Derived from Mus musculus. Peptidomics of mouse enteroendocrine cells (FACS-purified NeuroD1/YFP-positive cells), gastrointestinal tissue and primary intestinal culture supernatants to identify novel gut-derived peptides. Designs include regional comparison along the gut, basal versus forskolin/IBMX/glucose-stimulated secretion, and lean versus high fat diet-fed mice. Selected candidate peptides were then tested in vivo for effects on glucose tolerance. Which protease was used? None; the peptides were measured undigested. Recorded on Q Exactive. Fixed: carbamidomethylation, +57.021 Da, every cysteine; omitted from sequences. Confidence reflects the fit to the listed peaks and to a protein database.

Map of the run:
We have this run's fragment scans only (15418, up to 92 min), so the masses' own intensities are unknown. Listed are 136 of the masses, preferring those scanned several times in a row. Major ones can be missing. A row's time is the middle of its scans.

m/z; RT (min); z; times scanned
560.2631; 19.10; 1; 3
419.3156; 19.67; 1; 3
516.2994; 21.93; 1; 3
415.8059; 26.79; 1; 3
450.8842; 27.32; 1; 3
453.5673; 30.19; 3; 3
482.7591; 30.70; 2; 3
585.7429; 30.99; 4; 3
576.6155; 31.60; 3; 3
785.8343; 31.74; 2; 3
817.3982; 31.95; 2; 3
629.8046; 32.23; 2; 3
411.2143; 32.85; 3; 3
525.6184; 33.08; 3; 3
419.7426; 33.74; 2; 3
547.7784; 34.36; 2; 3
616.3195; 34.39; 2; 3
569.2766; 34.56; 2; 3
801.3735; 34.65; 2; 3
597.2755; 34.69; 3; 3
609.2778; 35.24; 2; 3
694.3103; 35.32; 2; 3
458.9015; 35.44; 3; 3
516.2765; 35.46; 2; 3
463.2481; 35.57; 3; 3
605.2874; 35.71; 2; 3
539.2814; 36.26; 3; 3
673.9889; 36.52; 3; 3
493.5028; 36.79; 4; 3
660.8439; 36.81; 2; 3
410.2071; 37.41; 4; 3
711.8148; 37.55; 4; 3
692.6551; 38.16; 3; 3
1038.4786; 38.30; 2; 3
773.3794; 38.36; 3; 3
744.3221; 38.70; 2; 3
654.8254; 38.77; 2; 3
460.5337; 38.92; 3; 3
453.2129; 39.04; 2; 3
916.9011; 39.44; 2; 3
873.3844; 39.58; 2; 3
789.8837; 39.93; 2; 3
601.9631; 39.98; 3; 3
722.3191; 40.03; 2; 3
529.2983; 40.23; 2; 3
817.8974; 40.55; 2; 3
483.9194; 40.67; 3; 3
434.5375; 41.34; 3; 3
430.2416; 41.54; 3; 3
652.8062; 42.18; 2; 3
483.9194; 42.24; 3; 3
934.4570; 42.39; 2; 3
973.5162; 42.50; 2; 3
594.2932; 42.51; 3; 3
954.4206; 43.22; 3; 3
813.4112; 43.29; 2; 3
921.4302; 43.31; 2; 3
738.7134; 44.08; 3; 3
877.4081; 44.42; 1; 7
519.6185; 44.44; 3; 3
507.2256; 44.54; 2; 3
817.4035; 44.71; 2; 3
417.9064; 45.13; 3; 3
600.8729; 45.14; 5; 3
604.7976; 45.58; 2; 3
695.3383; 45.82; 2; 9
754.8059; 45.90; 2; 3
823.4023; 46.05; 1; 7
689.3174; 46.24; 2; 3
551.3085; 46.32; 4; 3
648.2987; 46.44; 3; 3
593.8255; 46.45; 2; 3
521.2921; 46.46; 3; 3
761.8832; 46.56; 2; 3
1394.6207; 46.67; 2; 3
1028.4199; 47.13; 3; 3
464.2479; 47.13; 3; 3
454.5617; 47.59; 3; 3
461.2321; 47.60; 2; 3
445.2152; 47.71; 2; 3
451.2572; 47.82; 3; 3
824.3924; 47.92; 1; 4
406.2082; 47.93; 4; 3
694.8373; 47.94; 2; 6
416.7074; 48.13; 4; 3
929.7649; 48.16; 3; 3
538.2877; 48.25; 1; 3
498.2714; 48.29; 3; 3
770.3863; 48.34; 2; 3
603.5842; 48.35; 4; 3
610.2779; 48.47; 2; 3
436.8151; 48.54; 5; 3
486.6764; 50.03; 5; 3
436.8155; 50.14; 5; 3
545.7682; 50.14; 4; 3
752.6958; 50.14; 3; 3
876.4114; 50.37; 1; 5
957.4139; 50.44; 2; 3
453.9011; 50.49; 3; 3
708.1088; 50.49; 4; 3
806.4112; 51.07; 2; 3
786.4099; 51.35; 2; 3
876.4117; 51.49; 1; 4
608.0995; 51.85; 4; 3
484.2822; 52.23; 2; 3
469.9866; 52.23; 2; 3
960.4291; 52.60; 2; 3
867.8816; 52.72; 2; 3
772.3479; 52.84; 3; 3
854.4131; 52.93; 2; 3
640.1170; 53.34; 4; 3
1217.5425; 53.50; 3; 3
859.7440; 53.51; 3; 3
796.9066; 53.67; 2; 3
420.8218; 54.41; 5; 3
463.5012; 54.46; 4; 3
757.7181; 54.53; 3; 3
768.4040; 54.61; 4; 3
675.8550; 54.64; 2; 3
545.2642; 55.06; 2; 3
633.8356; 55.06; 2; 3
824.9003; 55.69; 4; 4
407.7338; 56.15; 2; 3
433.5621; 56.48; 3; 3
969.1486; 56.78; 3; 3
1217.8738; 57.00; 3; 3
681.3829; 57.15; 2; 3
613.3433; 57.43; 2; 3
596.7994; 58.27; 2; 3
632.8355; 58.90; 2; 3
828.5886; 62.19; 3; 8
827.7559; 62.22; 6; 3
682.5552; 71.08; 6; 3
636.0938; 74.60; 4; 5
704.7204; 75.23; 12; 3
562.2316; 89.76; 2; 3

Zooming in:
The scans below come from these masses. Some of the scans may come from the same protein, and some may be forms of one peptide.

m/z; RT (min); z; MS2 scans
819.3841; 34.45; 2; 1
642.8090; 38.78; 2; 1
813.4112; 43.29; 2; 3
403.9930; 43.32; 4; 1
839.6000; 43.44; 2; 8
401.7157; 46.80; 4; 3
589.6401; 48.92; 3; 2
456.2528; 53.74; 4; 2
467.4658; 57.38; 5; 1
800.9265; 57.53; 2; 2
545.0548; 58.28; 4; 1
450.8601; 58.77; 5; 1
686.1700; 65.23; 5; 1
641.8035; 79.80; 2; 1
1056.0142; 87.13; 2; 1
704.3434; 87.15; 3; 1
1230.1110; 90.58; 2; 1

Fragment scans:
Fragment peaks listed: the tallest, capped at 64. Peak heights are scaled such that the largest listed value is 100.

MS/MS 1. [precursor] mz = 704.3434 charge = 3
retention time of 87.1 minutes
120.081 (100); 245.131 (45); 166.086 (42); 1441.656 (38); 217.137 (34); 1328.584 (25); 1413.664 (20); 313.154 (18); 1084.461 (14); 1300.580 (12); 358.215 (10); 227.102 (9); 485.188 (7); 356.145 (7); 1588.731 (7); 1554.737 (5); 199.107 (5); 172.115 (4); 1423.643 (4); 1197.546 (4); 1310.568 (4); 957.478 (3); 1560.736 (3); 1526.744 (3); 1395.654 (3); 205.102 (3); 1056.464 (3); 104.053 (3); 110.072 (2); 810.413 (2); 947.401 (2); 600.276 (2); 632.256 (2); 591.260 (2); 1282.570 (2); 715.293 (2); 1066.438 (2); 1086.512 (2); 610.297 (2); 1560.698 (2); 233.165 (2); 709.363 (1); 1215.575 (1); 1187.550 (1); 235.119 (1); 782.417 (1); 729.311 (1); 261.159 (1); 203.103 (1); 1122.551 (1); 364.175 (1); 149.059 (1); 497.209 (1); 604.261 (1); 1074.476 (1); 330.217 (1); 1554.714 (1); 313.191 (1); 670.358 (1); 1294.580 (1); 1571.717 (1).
Explained peaks:
104.053: Imm-M
110.072: Imm-H
120.081: Imm-F
166.086: y1
199.107: PE-CO internal
217.137: a2
227.102: PE internal
233.165: FI-CO internal
235.119: HP internal
245.131: b2
261.159: FI internal
313.154: y2
330.217: a3
356.145: PEE internal
358.215: b3
485.188: PEEE internal
497.209: DHPF internal
632.256: PEEEF internal
670.358: y5
1122.551: y9
1413.664: a12
1423.643: b12-H2O
1441.656: b12
Putative peptide: MLLPEEEFTVDHPFIFF
Conf.: 90%
From: Leukocyte elastase inhibitor A (Serpinb1a, Q9D154)

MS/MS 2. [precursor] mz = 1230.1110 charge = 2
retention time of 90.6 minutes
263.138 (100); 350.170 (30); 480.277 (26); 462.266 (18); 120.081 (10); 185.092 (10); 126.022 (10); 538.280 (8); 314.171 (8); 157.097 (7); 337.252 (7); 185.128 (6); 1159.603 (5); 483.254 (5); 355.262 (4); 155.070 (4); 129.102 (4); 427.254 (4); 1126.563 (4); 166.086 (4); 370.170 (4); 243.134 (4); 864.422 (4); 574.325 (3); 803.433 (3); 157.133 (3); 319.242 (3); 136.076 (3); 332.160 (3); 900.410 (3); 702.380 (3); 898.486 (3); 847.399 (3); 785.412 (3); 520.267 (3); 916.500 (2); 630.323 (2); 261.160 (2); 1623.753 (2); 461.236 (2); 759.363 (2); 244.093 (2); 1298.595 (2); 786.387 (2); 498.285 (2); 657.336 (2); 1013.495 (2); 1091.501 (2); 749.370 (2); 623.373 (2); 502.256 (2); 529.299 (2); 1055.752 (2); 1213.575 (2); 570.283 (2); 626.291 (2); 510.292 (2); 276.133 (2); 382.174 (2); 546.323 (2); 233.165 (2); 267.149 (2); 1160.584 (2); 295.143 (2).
Explained peaks:
120.081: Imm-F
157.097: SP-CO internal
157.133: a2
166.086: y1
185.092: SP internal
185.128: b2
233.165: LF-CO internal
243.134: LE internal
244.093: NE internal
261.160: LF internal
263.138: y2
267.149: FF-CO internal
276.133: FQ internal
295.143: FF internal
314.171: b3
332.160: y3-H2O
350.170: y3
370.170: PTGN internal
382.174: FFS internal
427.254: b4
483.254: PTGNI internal
546.323: a5
574.325: b5
626.291: y5-H2O
630.323: PTGNIF internal
702.380: b6
785.412: b7-H2O
803.433: b7
898.486: b8-H2O
916.500: b8
1126.563: y10
1159.603: b10
1213.575: y11
Putative peptide: ALELFQTLNESSPTGNIFFSPF
Conf.: 99%
From: Leukocyte elastase inhibitor A (Serpinb1a, Q9D154)

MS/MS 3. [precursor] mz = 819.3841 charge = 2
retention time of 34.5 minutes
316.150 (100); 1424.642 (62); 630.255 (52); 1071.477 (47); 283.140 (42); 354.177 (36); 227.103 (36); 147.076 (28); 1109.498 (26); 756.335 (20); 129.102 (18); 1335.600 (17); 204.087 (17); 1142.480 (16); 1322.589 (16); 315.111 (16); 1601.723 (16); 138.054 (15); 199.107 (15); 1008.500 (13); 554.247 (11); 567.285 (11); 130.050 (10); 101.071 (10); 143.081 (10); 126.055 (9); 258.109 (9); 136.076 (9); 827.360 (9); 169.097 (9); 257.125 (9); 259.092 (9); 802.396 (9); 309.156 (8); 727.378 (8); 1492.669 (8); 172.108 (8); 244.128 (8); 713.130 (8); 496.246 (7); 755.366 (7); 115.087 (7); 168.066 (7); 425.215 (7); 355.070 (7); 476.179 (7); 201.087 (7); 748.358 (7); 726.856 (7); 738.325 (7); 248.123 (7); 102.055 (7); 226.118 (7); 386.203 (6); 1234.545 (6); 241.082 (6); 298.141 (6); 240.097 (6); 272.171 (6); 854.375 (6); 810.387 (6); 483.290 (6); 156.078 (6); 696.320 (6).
Explained peaks:
101.071: Imm-Q
102.055: Imm-E
115.087: a2
143.081: b2
201.087: y2-H2O
226.118: APG internal
257.125: GQA internal
283.140: PGQ internal
298.141: y3-H2O
315.111: PGC internal
316.150: y3
354.177: APGQ internal
476.179: y4
496.246: b6
567.285: b7
630.255: y6
810.387: p-H2O++
1008.500: b11
1071.477: y10
1424.642: y14
Putative peptide: AAAPGQAPDKTPGCPEA
Conf.: 90%
From: Breast carcinoma-amplified sequence 1 homolog (Bcas1, Q80YN3)

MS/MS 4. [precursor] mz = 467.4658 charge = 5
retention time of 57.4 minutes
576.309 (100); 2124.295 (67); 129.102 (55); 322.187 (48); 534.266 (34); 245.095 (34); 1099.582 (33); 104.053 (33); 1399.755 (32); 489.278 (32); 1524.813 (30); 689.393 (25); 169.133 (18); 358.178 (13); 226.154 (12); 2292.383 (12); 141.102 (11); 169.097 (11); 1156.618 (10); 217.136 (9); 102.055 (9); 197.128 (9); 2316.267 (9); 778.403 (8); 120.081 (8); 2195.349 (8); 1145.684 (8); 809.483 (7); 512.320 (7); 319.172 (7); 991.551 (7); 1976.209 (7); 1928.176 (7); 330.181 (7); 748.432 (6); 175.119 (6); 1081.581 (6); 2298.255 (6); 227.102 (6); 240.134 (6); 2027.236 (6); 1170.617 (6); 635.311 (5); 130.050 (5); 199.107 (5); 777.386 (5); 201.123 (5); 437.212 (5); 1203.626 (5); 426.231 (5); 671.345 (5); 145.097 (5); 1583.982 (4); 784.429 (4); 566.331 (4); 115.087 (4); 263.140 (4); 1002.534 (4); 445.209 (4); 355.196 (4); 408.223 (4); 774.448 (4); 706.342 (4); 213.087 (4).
Explained peaks:
102.055: Imm-E
120.081: Imm-F
169.097: b2-NH3
175.119: y1
322.187: y2
355.196: PEK internal
426.231: PEKA internal
437.212: y3
512.320: b5
534.266: y4
566.331: PPKAAT internal
635.311: y5
706.342: y6
777.386: y7
809.483: b8
1002.534: y9
1081.581: y10-H2O
1099.582: y10
1170.617: y11
1524.813: y14
Putative peptide: KGTPKTPVPEKAPPKAATPDFR
Conf.: 99%
From: Myosin light chain kinase, smooth muscle (Mylk, Q6PDN3)

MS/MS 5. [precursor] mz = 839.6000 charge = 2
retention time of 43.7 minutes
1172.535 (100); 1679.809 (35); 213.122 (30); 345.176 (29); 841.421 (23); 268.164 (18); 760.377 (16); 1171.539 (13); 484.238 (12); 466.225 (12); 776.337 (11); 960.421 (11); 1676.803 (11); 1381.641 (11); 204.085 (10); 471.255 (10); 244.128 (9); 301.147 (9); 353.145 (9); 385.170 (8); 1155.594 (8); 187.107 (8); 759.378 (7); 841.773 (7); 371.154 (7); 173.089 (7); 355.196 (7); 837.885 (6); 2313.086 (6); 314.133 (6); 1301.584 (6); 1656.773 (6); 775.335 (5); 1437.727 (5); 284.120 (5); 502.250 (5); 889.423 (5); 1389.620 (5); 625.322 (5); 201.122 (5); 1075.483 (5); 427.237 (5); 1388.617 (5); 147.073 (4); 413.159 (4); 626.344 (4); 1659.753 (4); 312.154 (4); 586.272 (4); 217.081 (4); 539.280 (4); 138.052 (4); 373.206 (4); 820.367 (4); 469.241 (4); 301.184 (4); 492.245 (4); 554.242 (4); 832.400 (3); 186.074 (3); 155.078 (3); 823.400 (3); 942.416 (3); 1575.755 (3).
Explained peaks: -
Putative peptide: not identified

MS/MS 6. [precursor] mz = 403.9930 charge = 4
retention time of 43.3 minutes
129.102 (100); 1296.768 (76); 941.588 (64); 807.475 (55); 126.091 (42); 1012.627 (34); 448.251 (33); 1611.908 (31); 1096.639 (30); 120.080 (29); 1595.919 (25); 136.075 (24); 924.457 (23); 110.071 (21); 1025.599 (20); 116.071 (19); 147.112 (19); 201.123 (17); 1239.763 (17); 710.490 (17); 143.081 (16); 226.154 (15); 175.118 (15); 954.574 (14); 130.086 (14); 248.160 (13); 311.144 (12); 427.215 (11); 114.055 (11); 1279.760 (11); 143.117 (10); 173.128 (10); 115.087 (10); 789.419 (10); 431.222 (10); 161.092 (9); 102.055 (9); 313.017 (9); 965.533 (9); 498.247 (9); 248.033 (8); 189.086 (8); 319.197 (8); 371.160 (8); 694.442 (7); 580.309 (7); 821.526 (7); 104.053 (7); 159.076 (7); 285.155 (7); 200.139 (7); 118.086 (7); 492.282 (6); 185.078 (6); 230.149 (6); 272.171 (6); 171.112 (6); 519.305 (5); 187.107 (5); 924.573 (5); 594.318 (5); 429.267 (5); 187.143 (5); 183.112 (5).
Explained peaks:
102.055: Imm-E
431.222: y4
1012.627: y9
1279.760: b11-NH3
1296.768: b11
Putative peptide: KSKEQKALRLNINA
Conf.: 60%
From: Class E basic helix-loop-helix protein 22 (Bhlhe22, Q8C6A8), if the peptide is right

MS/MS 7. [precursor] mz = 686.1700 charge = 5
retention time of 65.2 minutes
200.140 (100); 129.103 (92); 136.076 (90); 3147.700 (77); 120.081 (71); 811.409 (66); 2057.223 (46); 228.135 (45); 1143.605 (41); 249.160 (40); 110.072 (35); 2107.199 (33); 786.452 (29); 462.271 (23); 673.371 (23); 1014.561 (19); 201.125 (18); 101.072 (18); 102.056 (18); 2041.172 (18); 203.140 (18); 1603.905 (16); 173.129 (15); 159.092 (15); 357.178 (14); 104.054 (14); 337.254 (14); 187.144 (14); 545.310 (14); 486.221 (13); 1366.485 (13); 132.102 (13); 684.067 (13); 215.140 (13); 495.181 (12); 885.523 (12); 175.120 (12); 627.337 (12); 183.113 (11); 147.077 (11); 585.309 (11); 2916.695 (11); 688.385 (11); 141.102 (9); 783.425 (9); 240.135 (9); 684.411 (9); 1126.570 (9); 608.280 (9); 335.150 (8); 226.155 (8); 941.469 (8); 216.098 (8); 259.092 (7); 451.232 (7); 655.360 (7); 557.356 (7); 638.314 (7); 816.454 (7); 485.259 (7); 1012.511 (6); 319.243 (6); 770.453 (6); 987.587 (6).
Explained peaks: -
Putative peptide: no reliable match

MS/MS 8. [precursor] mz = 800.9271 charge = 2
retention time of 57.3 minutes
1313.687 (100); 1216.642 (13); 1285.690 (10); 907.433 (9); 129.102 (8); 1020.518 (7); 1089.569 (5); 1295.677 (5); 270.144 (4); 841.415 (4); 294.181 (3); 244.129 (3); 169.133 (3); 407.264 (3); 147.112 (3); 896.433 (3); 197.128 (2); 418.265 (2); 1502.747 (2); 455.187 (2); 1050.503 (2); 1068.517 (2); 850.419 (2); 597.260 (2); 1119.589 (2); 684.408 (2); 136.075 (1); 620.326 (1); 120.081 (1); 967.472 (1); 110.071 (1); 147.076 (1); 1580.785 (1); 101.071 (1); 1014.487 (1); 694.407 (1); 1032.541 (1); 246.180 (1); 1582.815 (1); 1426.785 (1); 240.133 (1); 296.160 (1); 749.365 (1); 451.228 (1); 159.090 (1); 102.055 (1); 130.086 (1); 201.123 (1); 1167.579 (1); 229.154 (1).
Explained peaks:
102.055: Imm-E
129.102: y1-H2O
130.086: y1-NH3
147.076: a2
147.112: y1
169.133: PV-CO internal
197.128: PV internal
201.123: SL internal
229.154: y2-NH3
246.180: y2
270.144: b3-H2O
294.181: PPV internal
407.264: LPPV internal
418.265: y4
620.326: y6
694.407: b7
749.365: y7
850.419: y8
907.433: y9
1020.518: y10
1119.589: y11
1216.642: y12
1295.677: y13-H2O
1313.687: y13
1426.785: y14
Putative peptide: SSLPPVLGTESDATVK
Conf.: 99%
From: Myosin light chain kinase, smooth muscle (Mylk, Q6PDN3)

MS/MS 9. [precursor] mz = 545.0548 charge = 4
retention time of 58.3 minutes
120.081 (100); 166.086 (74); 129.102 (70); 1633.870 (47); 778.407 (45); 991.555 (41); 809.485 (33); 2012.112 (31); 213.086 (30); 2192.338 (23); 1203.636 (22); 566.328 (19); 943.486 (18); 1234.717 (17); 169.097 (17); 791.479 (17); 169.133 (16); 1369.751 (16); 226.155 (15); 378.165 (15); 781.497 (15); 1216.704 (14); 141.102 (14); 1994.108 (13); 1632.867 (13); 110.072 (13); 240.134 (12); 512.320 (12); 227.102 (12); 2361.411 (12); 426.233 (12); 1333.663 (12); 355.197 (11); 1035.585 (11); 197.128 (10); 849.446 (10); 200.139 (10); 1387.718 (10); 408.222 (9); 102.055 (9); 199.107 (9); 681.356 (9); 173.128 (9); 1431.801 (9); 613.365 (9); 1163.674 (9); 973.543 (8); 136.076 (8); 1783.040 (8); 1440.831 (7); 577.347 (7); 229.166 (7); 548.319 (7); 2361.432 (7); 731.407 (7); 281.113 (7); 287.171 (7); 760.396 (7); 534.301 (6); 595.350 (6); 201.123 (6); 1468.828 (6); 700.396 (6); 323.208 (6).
Compared with scan 4, this peptide measures about 156.10 Da lighter. Recurring here: that scan's b5 and b8. Moved by the same mass: that scan's y2 to 166.086 (y1 here), y3 to 281.113 (y2 here), y4 to 378.165 (y3 here), y10 to 943.486 (y9 here).
Explained peaks:
102.055: Imm-E
120.081: Imm-F
166.086: y1
169.097: b2-NH3
281.113: y2
287.171: b3
323.208: PPK internal
355.197: PEK internal
378.165: y3
426.233: PEKA internal
512.320: b5
566.328: PPKAAT internal
595.350: b6-H2O
613.365: b6
781.497: a8
791.479: b8-H2O
809.485: b8
943.486: y9
1035.585: b10
1163.674: b11
1216.704: b12-H2O
1234.717: b12
1994.108: b20-H2O
2012.112: b20
Putative peptide: KGTPKTPVPEKAPPKAATPDF
Conf.: 99%
From: Myosin light chain kinase, smooth muscle (Mylk, Q6PDN3)

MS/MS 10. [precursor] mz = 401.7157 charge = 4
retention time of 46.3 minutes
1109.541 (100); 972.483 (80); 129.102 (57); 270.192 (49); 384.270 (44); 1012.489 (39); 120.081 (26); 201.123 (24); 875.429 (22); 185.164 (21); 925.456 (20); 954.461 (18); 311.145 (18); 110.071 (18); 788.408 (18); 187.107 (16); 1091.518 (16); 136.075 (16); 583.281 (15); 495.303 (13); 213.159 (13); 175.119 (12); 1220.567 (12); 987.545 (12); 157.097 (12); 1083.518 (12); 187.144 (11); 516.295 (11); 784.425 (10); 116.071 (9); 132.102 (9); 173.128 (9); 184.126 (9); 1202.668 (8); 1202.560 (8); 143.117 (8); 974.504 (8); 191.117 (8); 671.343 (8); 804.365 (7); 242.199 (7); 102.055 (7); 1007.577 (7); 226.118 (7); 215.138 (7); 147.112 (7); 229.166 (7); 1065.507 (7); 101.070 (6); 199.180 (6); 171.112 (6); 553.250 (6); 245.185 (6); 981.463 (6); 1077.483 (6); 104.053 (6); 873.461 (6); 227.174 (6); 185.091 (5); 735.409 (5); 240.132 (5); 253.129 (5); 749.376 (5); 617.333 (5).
Explained peaks:
101.070: Imm-Q
102.055: Imm-E
110.071: Imm-H
175.119: b3-H2O++
184.126: b3++
242.199: a2
270.192: b2
495.303: b4
925.456: y8
1012.489: y9
1109.541: y10
1220.567: y11-NH3
Putative peptide: RLPQPSSGRESPRH
Conf.: 90%
From: NADH dehydrogenase [ubiquinone] flavoprotein 3, mitochondrial (Ndufv3, Q8BK30)

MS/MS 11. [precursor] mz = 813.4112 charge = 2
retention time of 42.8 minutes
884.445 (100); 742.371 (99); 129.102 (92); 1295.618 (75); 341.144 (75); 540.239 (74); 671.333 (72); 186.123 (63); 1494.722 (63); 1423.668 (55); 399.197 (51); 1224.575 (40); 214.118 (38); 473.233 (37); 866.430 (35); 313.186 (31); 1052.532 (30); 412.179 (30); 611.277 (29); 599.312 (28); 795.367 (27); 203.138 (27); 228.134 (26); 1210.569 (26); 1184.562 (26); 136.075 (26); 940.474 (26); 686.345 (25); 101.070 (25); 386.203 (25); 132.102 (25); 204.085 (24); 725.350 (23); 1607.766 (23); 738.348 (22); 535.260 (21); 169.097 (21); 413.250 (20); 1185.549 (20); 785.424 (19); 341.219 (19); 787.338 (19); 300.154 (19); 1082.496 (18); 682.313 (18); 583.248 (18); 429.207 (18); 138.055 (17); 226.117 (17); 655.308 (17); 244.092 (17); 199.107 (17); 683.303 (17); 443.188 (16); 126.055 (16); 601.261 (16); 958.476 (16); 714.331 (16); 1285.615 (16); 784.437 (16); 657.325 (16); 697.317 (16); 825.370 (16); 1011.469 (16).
Explained peaks:
101.070: Imm-Q
132.102: y1
186.123: a2
203.138: y2
214.118: b2
226.117: PAG internal
244.092: AGD internal
313.186: y3-H2O
341.144: PAGD internal
386.203: KAGE internal
412.179: PAGDA internal
413.250: b4
540.239: PAGDAQ internal
599.312: b6
686.345: b7
725.350: y8-NH3
742.371: y8
866.430: b9-H2O
884.445: b9
940.474: y10
1052.532: b11
1224.575: b13
1295.618: b14
1423.668: b15
1494.722: b16
Putative peptide: NVKAGESPTPAGDAQAI
Conf.: 99%
From: Myosin light chain kinase, smooth muscle (Mylk, Q6PDN3)

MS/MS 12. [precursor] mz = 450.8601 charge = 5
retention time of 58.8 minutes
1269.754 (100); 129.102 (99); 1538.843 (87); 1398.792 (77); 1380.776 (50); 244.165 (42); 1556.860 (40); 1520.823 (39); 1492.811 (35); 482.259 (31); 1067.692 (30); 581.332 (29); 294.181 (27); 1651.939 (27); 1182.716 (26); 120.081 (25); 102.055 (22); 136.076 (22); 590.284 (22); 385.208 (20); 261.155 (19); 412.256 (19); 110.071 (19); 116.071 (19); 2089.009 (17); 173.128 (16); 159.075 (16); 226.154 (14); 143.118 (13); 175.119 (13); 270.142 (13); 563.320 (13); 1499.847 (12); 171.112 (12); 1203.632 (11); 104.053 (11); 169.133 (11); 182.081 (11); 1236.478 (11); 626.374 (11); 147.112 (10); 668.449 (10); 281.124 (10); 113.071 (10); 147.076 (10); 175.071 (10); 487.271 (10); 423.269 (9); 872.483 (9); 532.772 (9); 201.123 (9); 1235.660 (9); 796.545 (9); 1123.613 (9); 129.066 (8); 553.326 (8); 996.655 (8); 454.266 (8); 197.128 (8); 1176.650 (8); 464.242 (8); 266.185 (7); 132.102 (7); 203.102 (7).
Compared with scan 8, this peptide measures about 649.42 Da heavier. The peaks in common include scan 8's y1. Moved by the same mass: that scan's y4 to 1067.692 (y10 here), y6 to 1269.754 (y12 here), y7 to 1398.792 (y13 here), y8 to 1499.847 (y14 here), y9 to 1556.860 (y15 here).
Explained peaks:
102.055: Imm-E
129.102: y1-H2O
143.118: LG-CO internal
147.076: a2
147.112: y1
159.075: GT internal
169.133: PV-CO internal
171.112: LG internal
173.128: SL-CO internal
175.071: b2
197.128: PV internal
201.123: SL internal
226.154: y2-H2O
244.165: y2
266.185: y7+++
270.142: b3-H2O
294.181: PPV internal
385.208: b4
412.256: y4
454.266: a5
482.259: b5
563.320: b6-H2O
581.332: b6
626.374: y12-H2O++
668.449: y6
796.545: y7
996.655: y9
1067.692: y10
1182.716: y11
1269.754: y12
1380.776: y13-H2O
1398.792: y13
1499.847: y14
1538.843: y15-H2O
1556.860: y15
1651.939: y16-H2O
Putative peptide: SSLPPVLGTESDATVKKKPAPK
Conf.: 99%
From: Myosin light chain kinase, smooth muscle (Mylk, Q6PDN3)

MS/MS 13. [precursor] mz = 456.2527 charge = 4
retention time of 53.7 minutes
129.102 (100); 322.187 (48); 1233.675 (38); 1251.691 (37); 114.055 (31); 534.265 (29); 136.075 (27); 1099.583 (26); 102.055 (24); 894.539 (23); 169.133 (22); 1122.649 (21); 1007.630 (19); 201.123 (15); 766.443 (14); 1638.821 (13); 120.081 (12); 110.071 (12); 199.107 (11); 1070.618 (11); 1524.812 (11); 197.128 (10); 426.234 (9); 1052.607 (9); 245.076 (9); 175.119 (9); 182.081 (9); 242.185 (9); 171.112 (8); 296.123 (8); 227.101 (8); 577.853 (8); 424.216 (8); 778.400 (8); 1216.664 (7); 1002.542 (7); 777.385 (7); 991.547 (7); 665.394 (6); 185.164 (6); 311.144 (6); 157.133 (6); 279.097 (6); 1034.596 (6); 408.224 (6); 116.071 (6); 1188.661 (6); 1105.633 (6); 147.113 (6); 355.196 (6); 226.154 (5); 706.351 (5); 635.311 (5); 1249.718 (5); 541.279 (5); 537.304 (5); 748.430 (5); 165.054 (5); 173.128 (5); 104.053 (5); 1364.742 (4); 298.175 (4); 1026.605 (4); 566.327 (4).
Against scan 4, the neutral mass is about 511.31 Da lighter. Recurring here: that scan's y2, y4, y5, y6, y7, y9, y10 and y14. Shifted by that mass: scan 4's b8 to 298.175 (b3 here).
Explained peaks:
102.055: Imm-E
120.081: Imm-F
171.112: a2
175.119: y1
199.107: b2
298.175: b3
322.187: y2
355.196: PEK internal
426.234: PEKA internal
534.265: y4
566.327: PPKAAT internal
635.311: y5
706.351: y6
777.385: y7
1002.542: y9
1099.583: y10
1524.812: y14
Putative peptide: TPVPEKAPPKAATPDFR
Conf.: 99%
From: Myosin light chain kinase, smooth muscle (Mylk, Q6PDN3)

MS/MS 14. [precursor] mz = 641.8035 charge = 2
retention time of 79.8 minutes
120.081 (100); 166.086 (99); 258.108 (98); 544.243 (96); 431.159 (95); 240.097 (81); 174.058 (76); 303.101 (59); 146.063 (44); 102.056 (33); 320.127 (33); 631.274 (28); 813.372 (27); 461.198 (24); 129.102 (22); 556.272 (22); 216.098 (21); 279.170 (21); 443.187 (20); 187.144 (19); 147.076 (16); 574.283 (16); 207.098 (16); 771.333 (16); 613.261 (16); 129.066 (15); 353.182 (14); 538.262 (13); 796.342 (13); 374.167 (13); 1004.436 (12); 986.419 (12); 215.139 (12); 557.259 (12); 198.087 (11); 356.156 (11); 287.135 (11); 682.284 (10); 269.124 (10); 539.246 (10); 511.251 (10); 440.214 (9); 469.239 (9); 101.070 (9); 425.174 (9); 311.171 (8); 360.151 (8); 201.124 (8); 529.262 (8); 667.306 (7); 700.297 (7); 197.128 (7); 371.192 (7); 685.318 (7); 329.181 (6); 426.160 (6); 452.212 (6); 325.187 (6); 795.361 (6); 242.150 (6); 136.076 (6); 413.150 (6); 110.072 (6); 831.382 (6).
Explained peaks:
101.070: Imm-Q
102.056: Imm-E
120.081: Imm-F
146.063: a1
166.086: y1
174.058: b1
187.144: TL-CO internal
197.128: TL-H2O internal
198.087: NT-H2O internal
201.124: LS internal
215.139: TL internal
216.098: NT internal
240.097: EQ-H2O internal
242.150: QL internal
258.108: EQ internal
269.124: ANT-H2O internal
279.170: y2
287.135: ANT internal
303.101: b2
311.171: QLS-H2O internal
329.181: QLS internal
353.182: EQL-H2O internal
360.151: SSAN internal
371.192: EQL internal
374.167: SANT internal
413.150: b3-H2O
431.159: b3
544.243: b4
613.261: b5-H2O
631.274: b5
700.297: b6-H2O
771.333: b7-H2O
986.419: b9-H2O
1004.436: b9
Putative peptide: [Acetyl]-MEQLSSANTLF
Conf.: 99%
From: Leukocyte elastase inhibitor A (Serpinb1a, Q9D154) (or a close relative)

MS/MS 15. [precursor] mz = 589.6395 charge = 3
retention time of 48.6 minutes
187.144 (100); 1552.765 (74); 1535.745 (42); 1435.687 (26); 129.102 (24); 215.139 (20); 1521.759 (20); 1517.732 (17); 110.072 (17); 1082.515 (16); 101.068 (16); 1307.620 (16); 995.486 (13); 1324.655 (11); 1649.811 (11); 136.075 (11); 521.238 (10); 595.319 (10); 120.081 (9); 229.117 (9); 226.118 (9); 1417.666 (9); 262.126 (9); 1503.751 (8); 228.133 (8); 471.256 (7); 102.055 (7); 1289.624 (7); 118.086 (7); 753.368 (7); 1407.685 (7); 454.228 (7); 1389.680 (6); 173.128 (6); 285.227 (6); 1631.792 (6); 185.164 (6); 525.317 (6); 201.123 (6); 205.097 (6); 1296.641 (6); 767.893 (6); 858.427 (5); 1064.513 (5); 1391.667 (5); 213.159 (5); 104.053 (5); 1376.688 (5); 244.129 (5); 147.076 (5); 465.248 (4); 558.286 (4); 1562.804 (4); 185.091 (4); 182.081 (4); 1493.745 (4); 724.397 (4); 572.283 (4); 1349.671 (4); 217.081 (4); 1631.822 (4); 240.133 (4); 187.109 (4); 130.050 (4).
Explained peaks:
102.055: Imm-E
110.072: Imm-H
118.086: y1
173.128: IS-CO internal
185.091: SP internal
187.144: a2
201.123: IS internal
215.139: b2
217.081: SE internal
226.118: PQ internal
228.133: y2-H2O
229.117: y2-NH3
454.228: y4-NH3
471.256: y4
558.286: y5
595.319: y10-H2O++
767.893: y13-H2O++
1296.641: b11
1376.688: b12-NH3
1503.751: b13-H2O
1521.759: b13
1535.745: y13-NH3
1552.765: y13
1631.822: b14-H2O
1649.811: b14
Putative peptide: TISEEERKVHSPQQV
Conf.: 90%
From: Myosin light chain kinase, smooth muscle (Mylk, Q6PDN3)

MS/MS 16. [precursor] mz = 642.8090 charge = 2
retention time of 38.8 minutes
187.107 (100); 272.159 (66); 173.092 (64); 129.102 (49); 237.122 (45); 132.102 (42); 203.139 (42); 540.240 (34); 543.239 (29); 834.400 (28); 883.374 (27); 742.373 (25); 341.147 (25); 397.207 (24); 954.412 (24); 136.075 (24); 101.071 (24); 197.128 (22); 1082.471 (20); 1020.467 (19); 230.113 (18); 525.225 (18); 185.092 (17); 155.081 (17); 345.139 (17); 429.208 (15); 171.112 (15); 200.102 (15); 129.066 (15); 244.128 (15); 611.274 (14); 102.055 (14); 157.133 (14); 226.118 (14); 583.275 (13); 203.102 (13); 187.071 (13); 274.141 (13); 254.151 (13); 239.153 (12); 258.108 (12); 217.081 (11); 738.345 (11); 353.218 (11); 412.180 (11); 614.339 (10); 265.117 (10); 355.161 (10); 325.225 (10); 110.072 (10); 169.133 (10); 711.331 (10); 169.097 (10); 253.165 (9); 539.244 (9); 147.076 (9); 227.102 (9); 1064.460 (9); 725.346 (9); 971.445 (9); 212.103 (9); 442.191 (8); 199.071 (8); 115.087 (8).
Against scan 11, this peptide measures about 341.20 Da lighter. The peaks in common include that scan's y1, y2 and y8. Shifted by that mass: that scan's b6 to 258.108 (b3 here), b7 to 345.139 (b4 here), b9 to 543.239 (b6 here), b11 to 711.331 (b8 here), b13 to 883.374 (b10 here).
Explained peaks:
101.071: a2
102.055: Imm-E
129.066: b2
132.102: y1
203.139: y2
226.118: PAG internal
230.113: a3
258.108: b3
341.147: PAGD internal
345.139: b4
412.180: PAGDA internal
442.191: b5
525.225: b6-H2O
539.244: PTPAGD internal
540.240: PAGDAQ internal
543.239: b6
711.331: b8
725.346: y8-NH3
742.373: y8
883.374: b10
954.412: b11
1064.460: b12-H2O
1082.471: b12
Putative peptide: AGESPTPAGDAQAI
Conf.: 99%
From: Myosin light chain kinase, smooth muscle (Mylk, Q6PDN3)

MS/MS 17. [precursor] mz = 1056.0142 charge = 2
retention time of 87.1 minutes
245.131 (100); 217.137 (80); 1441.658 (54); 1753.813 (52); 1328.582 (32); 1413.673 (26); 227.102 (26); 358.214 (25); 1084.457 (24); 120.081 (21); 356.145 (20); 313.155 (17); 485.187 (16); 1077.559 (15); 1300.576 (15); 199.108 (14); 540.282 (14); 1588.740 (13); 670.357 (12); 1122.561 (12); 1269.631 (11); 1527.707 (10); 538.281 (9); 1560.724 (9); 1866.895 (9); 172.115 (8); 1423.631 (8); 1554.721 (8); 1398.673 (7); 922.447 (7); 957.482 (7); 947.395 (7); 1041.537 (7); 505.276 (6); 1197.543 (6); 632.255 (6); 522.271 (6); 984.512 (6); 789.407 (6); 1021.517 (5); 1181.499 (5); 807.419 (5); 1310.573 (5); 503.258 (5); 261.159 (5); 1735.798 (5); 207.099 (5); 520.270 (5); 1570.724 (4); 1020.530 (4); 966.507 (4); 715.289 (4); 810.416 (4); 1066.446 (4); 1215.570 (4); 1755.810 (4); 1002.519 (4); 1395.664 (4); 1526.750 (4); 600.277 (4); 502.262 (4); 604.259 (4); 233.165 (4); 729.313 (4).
The same neutral mass as scan 1, at another charge and at about the same time. The peaks in common include that scan's b2, b3, b12, y2, y5 and y9.
Explained peaks:
120.081: Imm-F
199.108: PE-CO internal
217.137: a2
227.102: PE internal
233.165: FI-CO internal
245.131: b2
261.159: FI internal
313.155: y2
356.145: PEE internal
358.214: b3
485.187: PEEE internal
632.255: PEEEF internal
670.357: y5
807.419: y6
922.447: y7
1021.517: y8
1122.561: y9
1269.631: y10
1398.673: y11
1413.673: a12
1441.658: b12
1527.707: y12
1735.798: y14-H2O
1753.813: y14
1866.895: y15
Putative peptide: MLLPEEEFTVDHPFIFF
Conf.: 99%
From: Leukocyte elastase inhibitor A (Serpinb1a, Q9D154)

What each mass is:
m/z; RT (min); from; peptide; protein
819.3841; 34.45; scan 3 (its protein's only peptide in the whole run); AAAPGQAPDKTPGCPEA; Bcas1 (rests on one peptide)
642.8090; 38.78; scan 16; AGESPTPAGDAQAI; Mylk
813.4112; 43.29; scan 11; NVKAGESPTPAGDAQAI; Mylk
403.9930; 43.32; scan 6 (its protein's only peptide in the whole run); KSKEQKALRLNINA (uncertain); Bhlhe22, if the peptide is right (rests on one peptide)
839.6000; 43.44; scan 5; unknown; -
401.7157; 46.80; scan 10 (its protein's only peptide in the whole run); RLPQPSSGRESPRH; Ndufv3 (rests on one peptide)
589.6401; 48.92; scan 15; TISEEERKVHSPQQV; Mylk
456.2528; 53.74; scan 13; TPVPEKAPPKAATPDFR; Mylk
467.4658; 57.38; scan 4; KGTPKTPVPEKAPPKAATPDFR; Mylk
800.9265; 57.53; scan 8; SSLPPVLGTESDATVK; Mylk
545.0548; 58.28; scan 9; KGTPKTPVPEKAPPKAATPDF; Mylk
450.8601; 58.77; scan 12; SSLPPVLGTESDATVKKKPAPK; Mylk
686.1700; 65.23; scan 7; unknown; -
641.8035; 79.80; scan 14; [Acetyl]-MEQLSSANTLF; Serpinb1a (or a close relative)
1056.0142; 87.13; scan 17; MLLPEEEFTVDHPFIFF; Serpinb1a
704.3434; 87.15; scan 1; MLLPEEEFTVDHPFIFF; Serpinb1a
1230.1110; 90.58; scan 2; ALELFQTLNESSPTGNIFFSPF; Serpinb1a

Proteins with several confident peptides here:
- Scans 1, 2, 14 and 17: 3 peptides of Leukocyte elastase inhibitor A (Serpinb1a, Q9D154). These scans cover residues 1-33 and 345-361 of its 379 residues. 1 of the peptides could also come from a close relative.
- Scans 4, 8, 9, 11, 12, 13, 15 and 16: 8 peptides of Myosin light chain kinase, smooth muscle (Mylk, Q6PDN3). These scans cover residues 925-939, 948-969, 991-1007 and 1230-1251 of its 1941 residues.